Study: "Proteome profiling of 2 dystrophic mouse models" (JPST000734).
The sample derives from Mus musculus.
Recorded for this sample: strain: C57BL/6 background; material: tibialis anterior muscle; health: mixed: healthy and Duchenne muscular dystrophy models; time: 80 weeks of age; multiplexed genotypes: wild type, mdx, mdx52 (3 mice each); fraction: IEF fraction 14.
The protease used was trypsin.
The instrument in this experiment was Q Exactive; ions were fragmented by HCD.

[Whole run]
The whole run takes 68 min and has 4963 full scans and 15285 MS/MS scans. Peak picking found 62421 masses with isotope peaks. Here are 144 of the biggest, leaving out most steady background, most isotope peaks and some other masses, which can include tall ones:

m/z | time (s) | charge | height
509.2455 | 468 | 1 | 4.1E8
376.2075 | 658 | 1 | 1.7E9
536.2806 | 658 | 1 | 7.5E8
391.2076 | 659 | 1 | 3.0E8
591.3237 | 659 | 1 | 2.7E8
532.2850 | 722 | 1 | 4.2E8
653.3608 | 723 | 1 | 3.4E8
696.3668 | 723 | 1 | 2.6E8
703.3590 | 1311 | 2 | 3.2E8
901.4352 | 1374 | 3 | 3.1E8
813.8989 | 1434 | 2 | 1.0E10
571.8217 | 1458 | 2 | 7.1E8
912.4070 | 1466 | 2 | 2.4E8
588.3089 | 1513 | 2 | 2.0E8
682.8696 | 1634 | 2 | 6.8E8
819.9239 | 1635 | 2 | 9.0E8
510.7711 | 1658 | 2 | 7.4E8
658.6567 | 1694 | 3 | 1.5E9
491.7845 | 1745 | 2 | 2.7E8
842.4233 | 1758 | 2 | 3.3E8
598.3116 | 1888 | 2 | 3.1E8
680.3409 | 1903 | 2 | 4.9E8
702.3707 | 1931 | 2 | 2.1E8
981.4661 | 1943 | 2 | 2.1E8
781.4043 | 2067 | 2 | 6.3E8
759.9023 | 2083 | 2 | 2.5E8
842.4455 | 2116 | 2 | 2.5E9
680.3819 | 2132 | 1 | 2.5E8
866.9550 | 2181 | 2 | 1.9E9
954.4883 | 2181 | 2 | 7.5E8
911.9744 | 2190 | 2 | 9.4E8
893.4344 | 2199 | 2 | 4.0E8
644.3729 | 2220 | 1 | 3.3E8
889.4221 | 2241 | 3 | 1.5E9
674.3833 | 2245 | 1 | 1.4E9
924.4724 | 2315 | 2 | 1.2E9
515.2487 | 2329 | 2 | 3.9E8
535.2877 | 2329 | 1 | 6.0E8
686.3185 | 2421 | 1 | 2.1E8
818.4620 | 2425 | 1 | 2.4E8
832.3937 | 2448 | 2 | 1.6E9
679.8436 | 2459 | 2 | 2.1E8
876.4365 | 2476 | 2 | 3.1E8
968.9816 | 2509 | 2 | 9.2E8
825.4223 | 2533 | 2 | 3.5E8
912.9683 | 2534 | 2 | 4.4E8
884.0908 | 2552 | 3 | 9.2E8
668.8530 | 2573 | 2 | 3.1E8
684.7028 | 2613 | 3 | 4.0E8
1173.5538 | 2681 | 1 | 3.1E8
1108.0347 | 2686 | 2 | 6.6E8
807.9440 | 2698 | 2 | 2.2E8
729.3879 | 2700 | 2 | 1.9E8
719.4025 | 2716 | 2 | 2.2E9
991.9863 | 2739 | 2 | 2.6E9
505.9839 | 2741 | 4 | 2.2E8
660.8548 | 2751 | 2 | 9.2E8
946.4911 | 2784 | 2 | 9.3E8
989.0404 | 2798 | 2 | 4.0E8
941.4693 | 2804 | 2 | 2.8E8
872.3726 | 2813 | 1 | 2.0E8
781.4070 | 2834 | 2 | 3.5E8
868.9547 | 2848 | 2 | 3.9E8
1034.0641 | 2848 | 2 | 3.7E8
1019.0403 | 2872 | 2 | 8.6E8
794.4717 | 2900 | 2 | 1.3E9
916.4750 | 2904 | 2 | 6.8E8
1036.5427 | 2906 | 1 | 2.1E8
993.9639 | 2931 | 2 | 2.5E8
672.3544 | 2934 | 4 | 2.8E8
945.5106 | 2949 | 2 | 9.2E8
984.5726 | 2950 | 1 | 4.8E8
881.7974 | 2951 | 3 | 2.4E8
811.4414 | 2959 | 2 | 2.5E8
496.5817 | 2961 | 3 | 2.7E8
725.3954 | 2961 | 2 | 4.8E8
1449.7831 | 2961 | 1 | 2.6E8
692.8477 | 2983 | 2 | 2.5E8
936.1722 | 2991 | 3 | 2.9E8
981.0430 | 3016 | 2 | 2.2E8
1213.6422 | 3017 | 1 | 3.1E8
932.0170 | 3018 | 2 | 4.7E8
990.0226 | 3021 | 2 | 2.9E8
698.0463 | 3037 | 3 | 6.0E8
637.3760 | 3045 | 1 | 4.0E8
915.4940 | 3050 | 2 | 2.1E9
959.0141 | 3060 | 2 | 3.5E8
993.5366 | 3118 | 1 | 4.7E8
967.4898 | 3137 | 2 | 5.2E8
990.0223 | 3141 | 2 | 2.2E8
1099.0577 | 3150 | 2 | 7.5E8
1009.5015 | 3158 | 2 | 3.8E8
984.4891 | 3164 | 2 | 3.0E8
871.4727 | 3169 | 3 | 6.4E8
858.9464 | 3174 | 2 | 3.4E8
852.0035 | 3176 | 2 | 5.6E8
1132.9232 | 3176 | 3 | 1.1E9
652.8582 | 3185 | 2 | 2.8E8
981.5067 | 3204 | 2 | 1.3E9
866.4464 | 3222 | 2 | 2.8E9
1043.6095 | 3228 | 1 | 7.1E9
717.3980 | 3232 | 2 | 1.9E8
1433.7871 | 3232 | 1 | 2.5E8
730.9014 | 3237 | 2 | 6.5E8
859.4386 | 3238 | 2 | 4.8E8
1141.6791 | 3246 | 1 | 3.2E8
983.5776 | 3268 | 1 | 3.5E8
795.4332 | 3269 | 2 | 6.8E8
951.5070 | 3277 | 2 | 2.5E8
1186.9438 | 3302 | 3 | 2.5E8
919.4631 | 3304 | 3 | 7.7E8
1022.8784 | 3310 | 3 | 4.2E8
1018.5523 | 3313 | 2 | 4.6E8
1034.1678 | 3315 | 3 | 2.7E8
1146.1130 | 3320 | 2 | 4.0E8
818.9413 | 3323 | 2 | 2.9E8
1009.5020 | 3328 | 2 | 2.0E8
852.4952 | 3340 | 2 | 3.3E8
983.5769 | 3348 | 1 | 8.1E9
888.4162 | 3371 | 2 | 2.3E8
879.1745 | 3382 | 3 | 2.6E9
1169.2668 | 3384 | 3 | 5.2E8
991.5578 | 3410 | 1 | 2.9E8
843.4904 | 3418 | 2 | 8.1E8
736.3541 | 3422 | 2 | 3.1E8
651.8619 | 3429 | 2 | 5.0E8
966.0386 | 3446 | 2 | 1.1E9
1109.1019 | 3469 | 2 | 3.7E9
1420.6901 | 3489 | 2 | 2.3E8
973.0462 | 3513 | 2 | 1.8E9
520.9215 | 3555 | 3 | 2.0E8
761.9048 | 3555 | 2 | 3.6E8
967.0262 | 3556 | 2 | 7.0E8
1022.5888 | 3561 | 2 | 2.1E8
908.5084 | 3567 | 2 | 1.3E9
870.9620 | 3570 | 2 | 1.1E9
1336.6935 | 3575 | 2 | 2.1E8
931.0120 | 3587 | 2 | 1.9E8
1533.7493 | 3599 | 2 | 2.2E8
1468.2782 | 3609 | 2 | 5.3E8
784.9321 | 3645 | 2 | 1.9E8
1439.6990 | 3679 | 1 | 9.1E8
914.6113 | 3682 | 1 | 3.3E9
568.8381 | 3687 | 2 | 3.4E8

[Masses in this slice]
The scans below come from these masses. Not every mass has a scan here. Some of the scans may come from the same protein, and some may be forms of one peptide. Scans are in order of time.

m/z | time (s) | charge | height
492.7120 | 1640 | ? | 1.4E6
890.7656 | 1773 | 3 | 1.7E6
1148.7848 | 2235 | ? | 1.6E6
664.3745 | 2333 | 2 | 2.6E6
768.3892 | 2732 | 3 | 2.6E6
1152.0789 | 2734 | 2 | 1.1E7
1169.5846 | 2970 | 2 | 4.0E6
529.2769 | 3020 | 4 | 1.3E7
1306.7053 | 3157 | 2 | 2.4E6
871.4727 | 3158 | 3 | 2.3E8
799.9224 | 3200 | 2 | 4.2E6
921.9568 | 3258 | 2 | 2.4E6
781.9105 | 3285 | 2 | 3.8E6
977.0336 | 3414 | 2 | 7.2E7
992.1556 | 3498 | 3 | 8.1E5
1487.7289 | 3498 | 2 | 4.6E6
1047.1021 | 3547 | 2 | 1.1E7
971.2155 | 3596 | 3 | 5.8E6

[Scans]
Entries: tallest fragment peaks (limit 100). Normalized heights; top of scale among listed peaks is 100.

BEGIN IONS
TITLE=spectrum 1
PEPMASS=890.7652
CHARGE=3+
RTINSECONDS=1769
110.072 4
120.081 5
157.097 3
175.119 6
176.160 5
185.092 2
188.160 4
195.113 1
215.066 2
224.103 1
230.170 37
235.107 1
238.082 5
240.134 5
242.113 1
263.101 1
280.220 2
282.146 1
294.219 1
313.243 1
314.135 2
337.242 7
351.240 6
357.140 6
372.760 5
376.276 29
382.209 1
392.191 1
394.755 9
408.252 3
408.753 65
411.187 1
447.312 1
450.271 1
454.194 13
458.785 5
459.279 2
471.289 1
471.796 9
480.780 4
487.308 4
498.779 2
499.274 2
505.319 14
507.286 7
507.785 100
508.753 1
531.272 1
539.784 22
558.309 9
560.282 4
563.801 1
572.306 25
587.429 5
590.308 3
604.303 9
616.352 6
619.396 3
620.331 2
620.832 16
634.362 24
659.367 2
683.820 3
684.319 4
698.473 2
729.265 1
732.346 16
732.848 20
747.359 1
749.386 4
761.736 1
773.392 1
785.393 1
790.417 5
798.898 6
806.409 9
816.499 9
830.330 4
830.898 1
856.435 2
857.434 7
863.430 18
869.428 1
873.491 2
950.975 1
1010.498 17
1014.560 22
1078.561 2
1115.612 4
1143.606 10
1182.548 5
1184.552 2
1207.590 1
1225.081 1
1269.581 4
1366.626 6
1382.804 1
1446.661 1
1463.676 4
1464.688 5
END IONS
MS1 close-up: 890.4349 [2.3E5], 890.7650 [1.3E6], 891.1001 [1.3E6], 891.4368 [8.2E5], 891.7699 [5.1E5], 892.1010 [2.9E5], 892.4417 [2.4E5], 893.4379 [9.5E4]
Match: [TMT6plex]-K[TMT6plex]NDM[Oxidation]DEPPSGDFGGDEEK[TMT6plex], confident
From: Chromodomain-helicase-DNA-binding protein 4 (Chd4, Q6PDQ2)
Ion assignments: b(3)^2 408.753, cleaved tag 230.170, y(1) 376.276, y(3) 634.362, b(5)^2 539.784, b(5)-CH4SO 1014.560, y(12)^2 13C 732.848, y(6) 863.430, y(7) 1010.498, y(12)^2 732.346, y(2) 505.319, internal PPSGD 454.194, b(6)-CH4SO 1143.606, b(3) 816.499, b(6)^2 604.303, y(5) 806.409, internal PSGD 357.140, b(2)^2 351.240, y(11) 1366.626, y(3)-H2O 616.352, y(9) 1182.548, b(1) 587.429, immonium F 120.081, y(12) 13C 1464.688, y(12) 1463.676, y(2)-H2O 487.308, y(11)^2 13C 684.319, y(10) 1269.581, y(4) 749.386, internal PS-CO 157.097, y(11)^2 683.820, internal PS 185.092, b(5) 1078.561, internal PPS 282.146, precursor-CH4SO^3 869.428, b(5)-NH3^2 531.272, b(11)^2 830.898, internal EPPS 411.187, internal PP 195.113, internal PSG-H2O 224.103, internal DF-CO 235.107, y(12)-NH3 1446.661, internal DF 263.101, b(10)^2 773.392, b(1)^2 294.219, internal PSG 242.113

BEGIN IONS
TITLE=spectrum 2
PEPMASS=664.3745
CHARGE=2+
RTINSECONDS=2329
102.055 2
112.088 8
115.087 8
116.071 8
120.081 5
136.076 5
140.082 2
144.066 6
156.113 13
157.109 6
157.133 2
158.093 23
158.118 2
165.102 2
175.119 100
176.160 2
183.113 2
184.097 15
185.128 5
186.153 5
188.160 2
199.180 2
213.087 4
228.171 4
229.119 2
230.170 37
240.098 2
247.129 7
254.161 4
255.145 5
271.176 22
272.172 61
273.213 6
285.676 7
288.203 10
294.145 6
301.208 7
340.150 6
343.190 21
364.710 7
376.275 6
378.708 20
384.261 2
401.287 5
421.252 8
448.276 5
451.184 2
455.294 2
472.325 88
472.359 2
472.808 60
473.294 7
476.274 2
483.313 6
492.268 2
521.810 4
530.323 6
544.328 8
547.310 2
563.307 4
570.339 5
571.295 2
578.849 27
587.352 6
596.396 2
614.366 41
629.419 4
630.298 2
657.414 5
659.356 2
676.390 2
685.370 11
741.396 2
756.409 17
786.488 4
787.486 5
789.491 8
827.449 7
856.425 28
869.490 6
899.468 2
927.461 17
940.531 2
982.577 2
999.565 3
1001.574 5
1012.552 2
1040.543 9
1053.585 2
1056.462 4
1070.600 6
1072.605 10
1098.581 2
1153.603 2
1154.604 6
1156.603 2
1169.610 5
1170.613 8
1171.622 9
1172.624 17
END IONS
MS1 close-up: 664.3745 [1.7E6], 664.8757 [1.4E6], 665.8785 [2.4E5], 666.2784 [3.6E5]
Match: [TMT6plex]-APDK[Succinyl]DAILR, probable
From: Ubiquitin-associated domain-containing protein 1 (Ubac1, Q8VDI7)
Ion assignments: y(1) 175.119, y(4) 472.325, cleaved tag 230.170, b(5) 856.425, y(1)-NH3 158.093, y(2)-NH3 271.176, b(6) 927.461, y(2) 288.203, b(7) 1040.543, immonium R-NH3 112.088, b(1) 301.208, y(1)-H2O 157.109, a(1) 273.213, y(5) 587.352, y(3) 401.287, a(7) 1012.552, b(4) 741.396, y(3)-NH3 384.261, a(6) 899.468, y(4)-NH3 455.294

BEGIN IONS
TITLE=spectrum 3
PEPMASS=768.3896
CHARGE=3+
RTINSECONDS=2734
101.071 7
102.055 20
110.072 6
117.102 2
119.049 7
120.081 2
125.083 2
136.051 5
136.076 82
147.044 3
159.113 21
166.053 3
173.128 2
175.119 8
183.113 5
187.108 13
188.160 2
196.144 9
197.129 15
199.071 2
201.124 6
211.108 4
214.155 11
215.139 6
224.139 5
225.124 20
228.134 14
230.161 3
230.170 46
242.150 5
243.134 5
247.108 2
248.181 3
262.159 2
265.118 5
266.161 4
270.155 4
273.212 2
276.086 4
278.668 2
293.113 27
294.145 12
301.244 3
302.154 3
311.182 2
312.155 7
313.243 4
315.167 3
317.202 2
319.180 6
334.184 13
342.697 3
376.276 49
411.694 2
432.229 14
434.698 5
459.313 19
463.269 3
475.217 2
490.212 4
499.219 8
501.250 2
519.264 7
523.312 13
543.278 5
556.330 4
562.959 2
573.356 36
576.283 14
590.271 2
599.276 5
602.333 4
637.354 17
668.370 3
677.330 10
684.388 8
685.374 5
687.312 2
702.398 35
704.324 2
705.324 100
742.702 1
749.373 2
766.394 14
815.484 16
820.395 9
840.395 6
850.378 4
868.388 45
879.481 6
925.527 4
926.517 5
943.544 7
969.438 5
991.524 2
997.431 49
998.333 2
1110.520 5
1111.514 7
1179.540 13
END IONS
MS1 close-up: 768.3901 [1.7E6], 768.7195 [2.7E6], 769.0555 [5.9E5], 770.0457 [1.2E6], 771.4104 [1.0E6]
Match: [TMT6plex]-SDSGEYELSVQIENM[Oxidation]K[TMT6plex], confident
From: Myosin-binding protein C, fast-type (Mybpc2, Q5XKE0)
Ion assignments: b(5) 705.324, immonium Y 136.076, y(1) 376.276, b(7) 997.431, cleaved tag 230.170, b(6) 868.388, y(3)-CH4SO 573.356, y(4)-CH4SO 702.398, internal EY 293.113, internal SV-CO 159.113, immonium E 102.055, internal EL-H2O 225.124, y(2)-CH4SO 459.313, y(3) 637.354, y(5)-CH4SO 815.484, b(4) 576.283, y(4) 766.394, b(2) 432.229, internal VQ 228.134, b(9)-H2O 1179.540, y(2) 523.312, internal SV 187.108, internal QI-CO 214.155, a(5) 677.330, immonium Q 101.071, y(6)-CH4SO 943.544, b(3) 519.264, internal EL-CO 215.139, y(5) 879.481, y(3)^2 319.180, a(6) 840.395, internal LS 201.124, a(7) 969.438, b(8) 1110.520, internal LS-H2O 183.113, internal EL 243.134, internal EY-CO 265.118, internal QI 242.150, b(6)-H2O 850.378, internal SVQ 315.167, y(2)-CH4SO^2 230.161, b(3)-H2O 501.250, b(5)-H2O 687.312, b(1) 317.202, y(4)-NH3 749.373, y(2)^2 262.159, internal LS-CO 173.128

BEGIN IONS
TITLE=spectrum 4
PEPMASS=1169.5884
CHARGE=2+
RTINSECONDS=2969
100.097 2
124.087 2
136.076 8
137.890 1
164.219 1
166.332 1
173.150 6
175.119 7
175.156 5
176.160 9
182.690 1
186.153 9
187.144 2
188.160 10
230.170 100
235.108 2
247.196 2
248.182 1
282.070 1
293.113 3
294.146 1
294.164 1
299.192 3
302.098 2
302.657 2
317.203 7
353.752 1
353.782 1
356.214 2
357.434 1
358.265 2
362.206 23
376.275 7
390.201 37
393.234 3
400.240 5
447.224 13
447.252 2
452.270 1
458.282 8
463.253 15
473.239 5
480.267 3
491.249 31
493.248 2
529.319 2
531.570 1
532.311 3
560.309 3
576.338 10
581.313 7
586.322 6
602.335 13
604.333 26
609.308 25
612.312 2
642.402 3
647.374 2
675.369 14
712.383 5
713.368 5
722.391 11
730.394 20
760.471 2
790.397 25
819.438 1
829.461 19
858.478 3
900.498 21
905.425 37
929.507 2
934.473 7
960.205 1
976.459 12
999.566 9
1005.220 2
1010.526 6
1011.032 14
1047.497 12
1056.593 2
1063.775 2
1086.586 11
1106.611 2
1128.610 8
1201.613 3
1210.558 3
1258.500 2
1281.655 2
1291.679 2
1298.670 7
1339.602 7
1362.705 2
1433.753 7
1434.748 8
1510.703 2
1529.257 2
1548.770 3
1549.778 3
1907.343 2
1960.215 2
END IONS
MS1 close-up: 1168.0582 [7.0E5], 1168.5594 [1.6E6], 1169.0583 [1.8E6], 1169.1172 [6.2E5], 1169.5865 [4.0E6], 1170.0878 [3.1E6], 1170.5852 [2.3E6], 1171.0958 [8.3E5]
Match: [TMT6plex]-C[Carbamidomethyl]TLADDAAYEVAVQD[Dehydrated]EK[TMT6plex], likely; alternatively [TMT6plex]-C[Carbamidomethyl]TLADDAAYEVAVQDE[Dehydrated]K[TMT6plex], unlikely
Same sequence; the site is what is uncertain.
From: Myosin-binding protein C, fast-type (Mybpc2, Q5XKE0)
Ion assignments (first sequence): cleaved tag 230.170, b(6) 905.425, b(1) 390.201, b(2) 491.249, b(3) 604.333, b(5) 790.397, a(1) 362.206, y(6) 900.498, y(4) 730.394, y(5) 829.461, a(2) 463.253, b(4) 675.369, y(3) 602.335, b(8) 1047.497, b(7) 976.459, a(3) 576.338, y(7) 999.566, y(11) 13C 1434.748, immonium Y 136.076, y(8) 1128.610, b(10) 1339.602, y(11) 1433.753, y(1) 376.275, b(3)-H2O 586.322, b(2)-H2O 473.239, y(4)-H2O 712.383, y(4)-NH3 713.368, y(12) 13C 1549.778, internal YE 293.113, y(12) 1548.770, b(9) 1210.558, y(9) 1291.679, y(1)-H2O 358.265, internal AY 235.108, a(4) 647.374, y(10) 1362.705, internal ADD 302.098

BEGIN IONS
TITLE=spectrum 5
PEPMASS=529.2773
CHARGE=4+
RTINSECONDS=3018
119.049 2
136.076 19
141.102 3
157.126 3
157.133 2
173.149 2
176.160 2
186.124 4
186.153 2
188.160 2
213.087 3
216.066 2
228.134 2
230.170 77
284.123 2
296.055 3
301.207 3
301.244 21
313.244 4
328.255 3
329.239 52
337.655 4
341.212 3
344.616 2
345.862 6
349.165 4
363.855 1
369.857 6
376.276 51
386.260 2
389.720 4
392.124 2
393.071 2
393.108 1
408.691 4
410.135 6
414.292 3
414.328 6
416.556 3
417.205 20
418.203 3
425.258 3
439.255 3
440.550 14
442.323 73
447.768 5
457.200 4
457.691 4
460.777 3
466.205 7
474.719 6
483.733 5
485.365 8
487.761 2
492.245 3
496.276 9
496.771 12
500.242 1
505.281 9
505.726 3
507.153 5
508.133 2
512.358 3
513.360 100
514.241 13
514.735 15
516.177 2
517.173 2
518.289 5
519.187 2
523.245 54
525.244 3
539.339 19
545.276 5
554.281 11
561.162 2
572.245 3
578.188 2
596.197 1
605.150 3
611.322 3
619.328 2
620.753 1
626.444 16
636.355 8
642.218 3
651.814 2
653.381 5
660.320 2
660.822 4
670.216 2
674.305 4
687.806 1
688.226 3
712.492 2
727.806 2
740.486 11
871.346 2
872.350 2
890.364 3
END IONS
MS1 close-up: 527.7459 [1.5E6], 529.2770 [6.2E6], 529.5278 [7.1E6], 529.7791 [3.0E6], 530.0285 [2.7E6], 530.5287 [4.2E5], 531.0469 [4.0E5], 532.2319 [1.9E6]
Match: [TMT6plex]-VIAINVDDPDAANYK[TMT6plex] with a calcium ion in place of two protons (+37.947 Da); the site is not settled, probable
From: Inorganic pyrophosphatase (Ppa1, Q9D819)
Ion assignments: b(3) 513.360, cleaved tag 230.170, b(2) 442.323, y(7)^2 523.245, b(1) 329.239, y(1) 376.276, a(1) 301.244, immonium Y 136.076, y(2) 539.339, b(4) 626.444, y(7)-NH3^2 514.735, y(7)-H2O^2 514.241, b(5) 740.486, y(3)-NH3 636.355, a(3) 485.365, y(6)-NH3^2 466.205, y(6)^2 474.719, a(2) 414.328, internal PD[Cation:Ca]AAN 507.153, y(3) 653.381, y(5)-NH3^2 389.720, y(8)-NH3^2 572.245, internal D[Cation:Ca]AA 296.055, internal DP 213.087, internal IN 228.134, a(5) 712.492, internal PD[Cation:Ca]AANY 670.216, y(10)^2 687.806, internal PD[Cation:Ca]AA 393.108

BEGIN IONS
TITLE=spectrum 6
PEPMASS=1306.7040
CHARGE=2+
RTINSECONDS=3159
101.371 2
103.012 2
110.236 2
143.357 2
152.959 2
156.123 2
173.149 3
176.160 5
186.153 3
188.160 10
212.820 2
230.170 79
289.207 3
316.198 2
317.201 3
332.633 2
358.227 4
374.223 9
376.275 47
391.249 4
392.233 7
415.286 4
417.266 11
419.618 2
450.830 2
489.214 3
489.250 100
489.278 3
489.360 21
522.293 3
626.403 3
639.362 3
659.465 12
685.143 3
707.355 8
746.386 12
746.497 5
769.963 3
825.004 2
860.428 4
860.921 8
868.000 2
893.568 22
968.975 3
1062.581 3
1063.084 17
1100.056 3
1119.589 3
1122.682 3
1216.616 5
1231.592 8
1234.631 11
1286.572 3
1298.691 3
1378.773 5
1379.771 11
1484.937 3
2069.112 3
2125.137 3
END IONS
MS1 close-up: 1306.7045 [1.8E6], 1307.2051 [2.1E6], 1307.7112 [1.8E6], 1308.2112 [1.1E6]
Match: [TMT6plex]-SGDGK[TMT6plex]SEDAGELDFSGLLK[TMT6plex], confident
From: Myosin-binding protein C, fast-type (Mybpc2, Q5XKE0)
Ion assignments: b(3) 489.250, cleaved tag 230.170, y(1) 376.275, y(6) 893.568, y(2) 489.360, y(4) 659.465, b(8) 1234.631, b(2) 374.223, y(5) 746.497, y(11) 1378.773, b(8)-H2O 1216.616, b(13)^2 860.428, internal GK[TMT6plex] 415.286, a(1) 289.207, y(16)^2 1062.581, b(1) 317.201

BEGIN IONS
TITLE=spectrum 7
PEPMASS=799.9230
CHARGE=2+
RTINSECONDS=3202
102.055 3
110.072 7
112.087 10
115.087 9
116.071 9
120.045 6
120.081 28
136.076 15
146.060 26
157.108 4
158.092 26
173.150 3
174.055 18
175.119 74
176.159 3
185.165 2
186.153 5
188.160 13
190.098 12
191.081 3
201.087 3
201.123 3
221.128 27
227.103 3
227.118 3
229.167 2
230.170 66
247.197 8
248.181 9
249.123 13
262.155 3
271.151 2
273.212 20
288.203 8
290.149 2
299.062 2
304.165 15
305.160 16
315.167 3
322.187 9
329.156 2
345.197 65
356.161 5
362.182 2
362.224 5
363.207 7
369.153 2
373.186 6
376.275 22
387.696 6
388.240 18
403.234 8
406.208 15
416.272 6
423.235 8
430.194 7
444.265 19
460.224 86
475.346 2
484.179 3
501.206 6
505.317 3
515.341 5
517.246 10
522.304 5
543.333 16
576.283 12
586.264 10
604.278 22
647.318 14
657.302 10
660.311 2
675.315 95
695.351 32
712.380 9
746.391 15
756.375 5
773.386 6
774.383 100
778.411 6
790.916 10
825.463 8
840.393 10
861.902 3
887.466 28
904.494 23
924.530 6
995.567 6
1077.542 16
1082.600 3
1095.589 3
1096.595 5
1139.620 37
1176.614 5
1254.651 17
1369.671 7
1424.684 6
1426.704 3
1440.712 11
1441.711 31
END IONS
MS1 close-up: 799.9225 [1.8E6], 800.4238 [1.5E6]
Match: [TMT6plex]-DDGSAVIW[Trp->Kynurenin]VTFR, probable
From: Coactosin-like protein (Cotl1, Q9CQI6)
Ion assignments: b(6) 774.383, b(5) 675.315, b(2) 460.224, y(1) 175.119, cleaved tag 230.170, b(1) 345.197, y(10) 1139.620, y(5)-NH3 695.351, immonium F 120.081, b(7) 887.466, internal TF-CO 221.128, y(1)-NH3 158.092, b(4) 604.278, y(11) 1254.651, b(8) 1077.542, y(2)-NH3 305.160, y(3)-NH3 406.208, internal IW[Trp->Kynurenin] 304.165, a(6) 746.391, a(5) 647.318, internal TF 249.123, a(4) 576.283, precursor-H2O^2 790.916, b(5)-H2O 657.302, immonium R-NH3 112.087, b(4)-H2O 586.264, b(3) 517.246, y(2) 322.187, y(5) 712.380, y(3) 423.235, y(6) 825.463, internal VIW[Trp->Kynurenin] 403.234, y(7) 924.530, y(8) 995.567, b(9) 1176.614, y(4) 522.304, b(6)-H2O 756.375, y(1)-H2O 157.108, internal GSAV 315.167, internal W[Trp->Kynurenin]V-CO 262.155, y(9) 1082.600, internal VT 201.123, internal W[Trp->Kynurenin]V 290.149

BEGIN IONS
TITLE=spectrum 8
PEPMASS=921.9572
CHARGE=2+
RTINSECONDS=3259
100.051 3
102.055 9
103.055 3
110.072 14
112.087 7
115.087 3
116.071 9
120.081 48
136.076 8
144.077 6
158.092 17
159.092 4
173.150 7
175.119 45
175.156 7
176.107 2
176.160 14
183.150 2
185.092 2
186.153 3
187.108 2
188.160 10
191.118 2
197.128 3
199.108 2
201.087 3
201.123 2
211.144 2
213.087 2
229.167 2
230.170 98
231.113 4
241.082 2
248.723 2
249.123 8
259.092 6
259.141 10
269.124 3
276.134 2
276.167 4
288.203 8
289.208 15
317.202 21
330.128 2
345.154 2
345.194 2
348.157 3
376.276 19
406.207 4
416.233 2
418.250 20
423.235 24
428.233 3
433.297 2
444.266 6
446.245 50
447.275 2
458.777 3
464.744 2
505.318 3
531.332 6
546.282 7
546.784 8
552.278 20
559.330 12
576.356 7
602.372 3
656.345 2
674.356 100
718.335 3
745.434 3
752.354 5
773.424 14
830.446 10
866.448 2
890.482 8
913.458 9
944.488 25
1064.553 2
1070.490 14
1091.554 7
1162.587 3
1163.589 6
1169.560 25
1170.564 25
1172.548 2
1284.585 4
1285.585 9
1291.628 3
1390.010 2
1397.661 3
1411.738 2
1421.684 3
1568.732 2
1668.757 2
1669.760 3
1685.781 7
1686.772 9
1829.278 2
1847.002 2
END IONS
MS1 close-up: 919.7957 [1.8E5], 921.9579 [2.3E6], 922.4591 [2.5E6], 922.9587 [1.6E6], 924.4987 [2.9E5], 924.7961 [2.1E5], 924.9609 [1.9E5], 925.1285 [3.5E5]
Match: [TMT6plex]-SELDVGNFAEEFTR, confident
From: Ribosomal protein S6 kinase alpha-4 (Rps6ka4, Q9Z2B9)
Ion assignments: b(4) 674.356, cleaved tag 230.170, b(2) 446.245, immonium F 120.081, y(1) 175.119, y(10) 13C 1170.564, b(7) 944.488, y(10) 1169.560, y(3) 423.235, b(1) 317.202, a(2) 418.250, y(4) 552.278, y(1)-NH3 158.092, a(1) 289.208, b(5) 773.424, y(9) 1070.490, b(3) 559.330, b(6) 830.446, y(2)-NH3 259.141, immonium E 102.055, internal FT 249.123, immonium R-NH3 112.087, b(8) 1091.554, a(3) 531.332, internal EE 259.092, y(6) 752.354, y(2) 276.167, y(11) 1284.585, y(3)-NH3 406.207, internal FT-H2O 231.113, internal AE 201.087, b(10) 1291.628, b(2)-H2O 428.233, y(12) 1397.661, b(9) 1162.587, a(5) 745.434, internal FAE 348.157, internal EE-H2O 241.082, b(4)-H2O 656.345, internal AEE 330.128

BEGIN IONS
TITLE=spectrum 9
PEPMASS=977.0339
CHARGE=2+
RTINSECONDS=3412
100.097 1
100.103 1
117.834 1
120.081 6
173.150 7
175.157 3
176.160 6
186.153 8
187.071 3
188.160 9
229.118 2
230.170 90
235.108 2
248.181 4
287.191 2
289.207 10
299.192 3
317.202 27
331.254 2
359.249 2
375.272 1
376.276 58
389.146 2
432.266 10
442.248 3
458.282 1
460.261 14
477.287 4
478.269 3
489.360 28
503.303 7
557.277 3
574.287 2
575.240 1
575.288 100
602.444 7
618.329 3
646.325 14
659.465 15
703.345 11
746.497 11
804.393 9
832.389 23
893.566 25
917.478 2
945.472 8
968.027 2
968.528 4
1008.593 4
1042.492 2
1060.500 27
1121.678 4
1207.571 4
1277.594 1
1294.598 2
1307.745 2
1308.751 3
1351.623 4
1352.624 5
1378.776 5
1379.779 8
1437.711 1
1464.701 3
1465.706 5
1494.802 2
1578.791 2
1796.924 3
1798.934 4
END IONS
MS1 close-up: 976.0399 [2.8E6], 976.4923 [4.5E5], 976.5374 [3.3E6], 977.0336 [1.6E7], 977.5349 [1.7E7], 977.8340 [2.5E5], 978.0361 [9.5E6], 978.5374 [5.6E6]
Compared with scan 6, this peptide measures about 659.34 Da lighter. The peaks in common include scan 6's b(1), y(1), y(2), y(4), y(5), y(6) and y(11). Shifted by that mass: that scan's b(8) to 575.288 (b(3) here).
Match: [TMT6plex]-SE[Methyl]DAGELDFSGLLK[TMT6plex], probable
From: Myosin-binding protein C, fast-type (Mybpc2, Q5XKE0)
Ion assignments: b(3) 575.288, cleaved tag 230.170, y(1) 376.276, y(2) 489.360, b(8) 1060.500, b(1) 317.202, y(6) 893.566, b(6) 832.389, y(4) 659.465, b(2) 460.261, b(4) 646.325, y(5) 746.497, b(5) 703.345, a(1) 289.207, a(2) 432.266, a(6) 804.393, b(7) 945.472, y(11) 13C 1379.779, y(3) 602.444, immonium F 120.081, b(12) 13C 1465.706, y(11) 1378.776, b(11) 13C 1352.624, y(7) 1008.593, y(8) 1121.678, precursor-NH3^2 968.528, b(11) 1351.623, b(9) 1207.571, b(12) 1464.701, internal DA 187.071, y(10) 13C 1308.751, b(3)-H2O 557.277, a(4) 618.329, b(2)-H2O 442.248, y(1)-NH3 359.249, b(10) 1294.598, b(8)-H2O 1042.492, y(10) 1307.745, precursor-H2O^2 968.027, a(7) 917.478, internal LD 229.118, internal FS 235.108

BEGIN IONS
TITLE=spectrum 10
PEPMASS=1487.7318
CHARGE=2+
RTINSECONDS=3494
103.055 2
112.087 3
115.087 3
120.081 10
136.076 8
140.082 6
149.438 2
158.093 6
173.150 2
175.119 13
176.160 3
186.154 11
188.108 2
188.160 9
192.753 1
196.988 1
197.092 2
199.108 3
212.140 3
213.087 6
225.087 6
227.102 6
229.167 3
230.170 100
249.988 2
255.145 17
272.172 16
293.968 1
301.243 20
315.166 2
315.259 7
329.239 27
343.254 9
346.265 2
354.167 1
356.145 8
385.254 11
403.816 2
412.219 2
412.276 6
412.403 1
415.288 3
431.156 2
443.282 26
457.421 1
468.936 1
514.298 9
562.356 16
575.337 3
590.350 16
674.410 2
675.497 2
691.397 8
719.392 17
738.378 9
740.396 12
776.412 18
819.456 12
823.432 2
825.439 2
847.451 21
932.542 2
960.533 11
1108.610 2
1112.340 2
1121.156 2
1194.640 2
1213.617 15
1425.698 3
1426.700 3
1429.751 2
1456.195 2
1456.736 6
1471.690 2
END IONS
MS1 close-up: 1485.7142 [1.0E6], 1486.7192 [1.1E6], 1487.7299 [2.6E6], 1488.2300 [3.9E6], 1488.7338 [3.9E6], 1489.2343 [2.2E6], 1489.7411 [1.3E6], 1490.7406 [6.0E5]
Match: [TMT6plex]-VNFEGALFSGYAPDGGLYM[Oxidation]PEELPR, confident
From: Threonine synthase-like 2 (Thnsl2, Q80W22)
Ion assignments: cleaved tag 230.170, b(1) 329.239, b(2) 443.282, b(6) 847.451, a(1) 301.243, b(5) 776.412, y(2)-NH3 255.145, b(4) 719.392, b(3) 590.350, a(3) 562.356, y(2) 272.172, y(11)-CH4SO 1213.617, y(1) 175.119, a(6) 819.456, y(6) 740.396, y(3) 385.254, b(7) 960.533, immonium F 120.081, y(4) 514.298, immonium Y 136.076, internal PEE 356.145, a(4) 691.397, internal PE 227.102, y(1)-NH3 158.093, internal PD 213.087, y(13)-CH4SO 13C 1426.700, y(13)-CH4SO 1425.698, immonium R-NH3 112.087, internal PE-CO 199.108, a(2) 415.288, y(7)-CH4SO 823.432, a(7) 932.542, b(9) 1194.640, y(13)-H2O 1471.690

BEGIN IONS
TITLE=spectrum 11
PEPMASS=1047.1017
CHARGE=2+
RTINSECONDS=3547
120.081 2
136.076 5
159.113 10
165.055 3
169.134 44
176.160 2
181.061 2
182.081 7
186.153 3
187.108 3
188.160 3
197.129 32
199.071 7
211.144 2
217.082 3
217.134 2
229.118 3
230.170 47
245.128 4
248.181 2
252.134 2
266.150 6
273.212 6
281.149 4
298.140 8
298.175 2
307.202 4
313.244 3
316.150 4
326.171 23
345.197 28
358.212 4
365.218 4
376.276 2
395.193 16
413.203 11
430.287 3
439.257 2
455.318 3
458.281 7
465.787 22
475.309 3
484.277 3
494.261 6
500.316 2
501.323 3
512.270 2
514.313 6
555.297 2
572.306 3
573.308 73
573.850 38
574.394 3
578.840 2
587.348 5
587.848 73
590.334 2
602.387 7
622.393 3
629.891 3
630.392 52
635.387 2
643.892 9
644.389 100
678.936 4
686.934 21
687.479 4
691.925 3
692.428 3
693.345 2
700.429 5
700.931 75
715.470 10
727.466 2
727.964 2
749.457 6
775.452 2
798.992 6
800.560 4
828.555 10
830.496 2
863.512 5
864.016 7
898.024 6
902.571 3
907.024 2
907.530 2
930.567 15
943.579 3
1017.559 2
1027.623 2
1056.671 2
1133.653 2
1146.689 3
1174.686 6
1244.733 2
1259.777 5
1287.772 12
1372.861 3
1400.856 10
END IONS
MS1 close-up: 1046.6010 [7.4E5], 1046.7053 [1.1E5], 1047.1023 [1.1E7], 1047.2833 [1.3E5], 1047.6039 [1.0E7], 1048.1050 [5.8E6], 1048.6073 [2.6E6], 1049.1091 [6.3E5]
Match: [TMT6plex]-DLDK[TMT6plex]PFLLPVESVY, confident
From: Elongation factor Tu, mitochondrial (Tufm, Q8BFR5)
Ion assignments: b(7)^2 644.389, b(8)^2 700.931, b(3) 573.308, cleaved tag 230.170, b(1) 345.197, internal PVE 326.171, b(4) 930.567, b(7) 1287.772, internal PVES 413.203, internal K[TMT6plex]PFL 715.470, b(8) 1400.856, internal VES-H2O 298.140, b(2) 458.281, b(11)^2 13C 864.016, internal K[TMT6plex]PF 602.387, y(1) 182.081, b(10)^2 798.992, b(12)-H2O^2 898.024, b(6) 1174.686, b(9)^2 749.457, a(7) 1259.777, immonium Y 136.076, b(11)^2 863.512, internal PFL 358.212, internal VES 316.150, y(2) 281.149, a(2) 430.287, b(8)-H2O^2 13C 692.428, a(6) 1146.689, a(4) 902.571, a(8) 1372.861, b(8)-H2O^2 691.925, b(12)^2 13C 907.530, b(7)-H2O^2 635.387, y(6) 693.345, b(5) 1027.623, internal LPVE 439.257, internal PVESV 512.270, immonium F 120.081, b(12)^2 907.024, b(3)-H2O 555.297

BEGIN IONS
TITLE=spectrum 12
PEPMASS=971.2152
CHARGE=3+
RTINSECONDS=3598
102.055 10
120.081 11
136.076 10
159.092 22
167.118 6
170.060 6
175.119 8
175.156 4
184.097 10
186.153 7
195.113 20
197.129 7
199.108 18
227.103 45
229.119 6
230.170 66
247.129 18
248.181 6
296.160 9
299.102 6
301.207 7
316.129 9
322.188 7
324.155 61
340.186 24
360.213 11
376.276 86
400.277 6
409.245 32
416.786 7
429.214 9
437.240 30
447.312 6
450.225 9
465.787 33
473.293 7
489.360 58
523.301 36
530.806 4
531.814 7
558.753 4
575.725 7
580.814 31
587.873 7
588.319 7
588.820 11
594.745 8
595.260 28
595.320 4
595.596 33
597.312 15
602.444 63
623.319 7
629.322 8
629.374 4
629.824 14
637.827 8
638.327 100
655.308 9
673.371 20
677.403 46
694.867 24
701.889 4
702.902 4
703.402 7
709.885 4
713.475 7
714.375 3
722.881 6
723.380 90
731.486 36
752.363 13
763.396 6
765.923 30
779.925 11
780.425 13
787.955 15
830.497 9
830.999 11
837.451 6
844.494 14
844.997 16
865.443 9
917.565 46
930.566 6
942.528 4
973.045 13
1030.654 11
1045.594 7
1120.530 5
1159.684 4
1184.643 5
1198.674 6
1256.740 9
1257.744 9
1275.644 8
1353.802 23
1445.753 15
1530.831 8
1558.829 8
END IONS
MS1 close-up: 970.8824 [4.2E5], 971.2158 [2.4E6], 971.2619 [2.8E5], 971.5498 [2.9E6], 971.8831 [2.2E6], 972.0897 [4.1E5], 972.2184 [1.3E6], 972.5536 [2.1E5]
Match: [TMT6plex]-K[Succinyl]K[TMT6plex]DDDDLGIPPEIWELLK[TMT6plex], probable
From: Myosin-binding protein C, fast-type (Mybpc2, Q5XKE0)
Ion assignments: b(6)^2 638.327, b(8)^2 723.380, y(1) 376.276, cleaved tag 230.170, y(3) 602.444, internal PPE 324.155, y(2) 489.360, y(9)^2 677.403, y(5) 917.565, internal PE 227.103, b(4)^2 523.301, y(4) 731.486, b(3)^2 465.787, b(5)^2 580.814, internal IPPE 437.240, internal PEI 340.186, b(7)^2 694.867, y(9) 1353.802, immonium W 159.092, internal PP 195.113, internal PE-CO 199.108, b(8) 1445.753, internal PPEIWE 752.363, b(9)^2 13C 780.425, y(6) 1030.654, b(9)^2 779.925, immonium E 102.055, internal WE 316.129, internal EIW 429.214, internal PEIWE 655.308, y(8) 13C 1257.744, y(8) 1256.740, b(6) 1275.644, b(6)-H2O^2 629.322, b(9) 1558.829, internal PPEIW 623.319, y(4)-H2O 713.475, internal K[TMT6plex]D 473.293, internal K[TMT6plex]DD 588.319, b(4) 1045.594, internal PP-CO 167.118, b(3) 930.566, internal DL 229.119, y(7) 1159.684, b(8)-H2O^2 714.375

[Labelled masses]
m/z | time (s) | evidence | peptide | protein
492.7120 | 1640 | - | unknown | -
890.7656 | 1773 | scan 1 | [TMT6plex]-K[TMT6plex]NDM[Oxidation]DEPPSGDFGGDEEK[TMT6plex] | Chd4
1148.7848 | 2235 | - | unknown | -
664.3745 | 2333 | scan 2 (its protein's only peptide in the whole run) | [TMT6plex]-APDK[Succinyl]DAILR | Ubac1 (rests on one peptide)
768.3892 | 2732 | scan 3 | [TMT6plex]-SDSGEYELSVQIENM[Oxidation]K[TMT6plex] | Mybpc2
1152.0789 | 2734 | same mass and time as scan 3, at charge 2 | [TMT6plex]-SDSGEYELSVQIENM[Oxidation]K[TMT6plex] | Mybpc2
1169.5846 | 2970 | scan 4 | [TMT6plex]-C[Carbamidomethyl]TLADDAAYEVAVQD[Dehydrated]EK[TMT6plex] (site uncertain) | Mybpc2
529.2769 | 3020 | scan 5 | [TMT6plex]-VIAINVDDPDAANYK[TMT6plex] with a calcium ion in place of two protons (+37.947 Da) (unlocalised) | Ppa1
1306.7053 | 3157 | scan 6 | [TMT6plex]-SGDGK[TMT6plex]SEDAGELDFSGLLK[TMT6plex] | Mybpc2
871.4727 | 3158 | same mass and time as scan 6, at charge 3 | [TMT6plex]-SGDGK[TMT6plex]SEDAGELDFSGLLK[TMT6plex] | Mybpc2
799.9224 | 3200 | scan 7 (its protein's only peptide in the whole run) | [TMT6plex]-DDGSAVIW[Trp->Kynurenin]VTFR | Cotl1 (rests on one peptide)
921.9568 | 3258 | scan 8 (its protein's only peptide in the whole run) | [TMT6plex]-SELDVGNFAEEFTR | Rps6ka4 (rests on one peptide)
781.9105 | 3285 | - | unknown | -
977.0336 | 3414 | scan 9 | [TMT6plex]-SE[Methyl]DAGELDFSGLLK[TMT6plex] | Mybpc2
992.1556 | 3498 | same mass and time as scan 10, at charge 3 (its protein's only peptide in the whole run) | [TMT6plex]-VNFEGALFSGYAPDGGLYM[Oxidation]PEELPR | Thnsl2 (rests on one peptide)
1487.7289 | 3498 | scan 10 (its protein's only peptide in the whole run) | [TMT6plex]-VNFEGALFSGYAPDGGLYM[Oxidation]PEELPR | Thnsl2 (rests on one peptide)
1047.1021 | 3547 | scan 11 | [TMT6plex]-DLDK[TMT6plex]PFLLPVESVY | Tufm
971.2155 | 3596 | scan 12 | [TMT6plex]-K[Succinyl]K[TMT6plex]DDDDLGIPPEIWELLK[TMT6plex] | Mybpc2

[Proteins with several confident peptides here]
- Scans 3, 4, 6, 9 and 12: 5 peptides of Myosin-binding protein C, fast-type (Mybpc2, Q5XKE0). These scans cover residues 167-185, 197-214, 313-329 and 900-915 of its 1136 residues.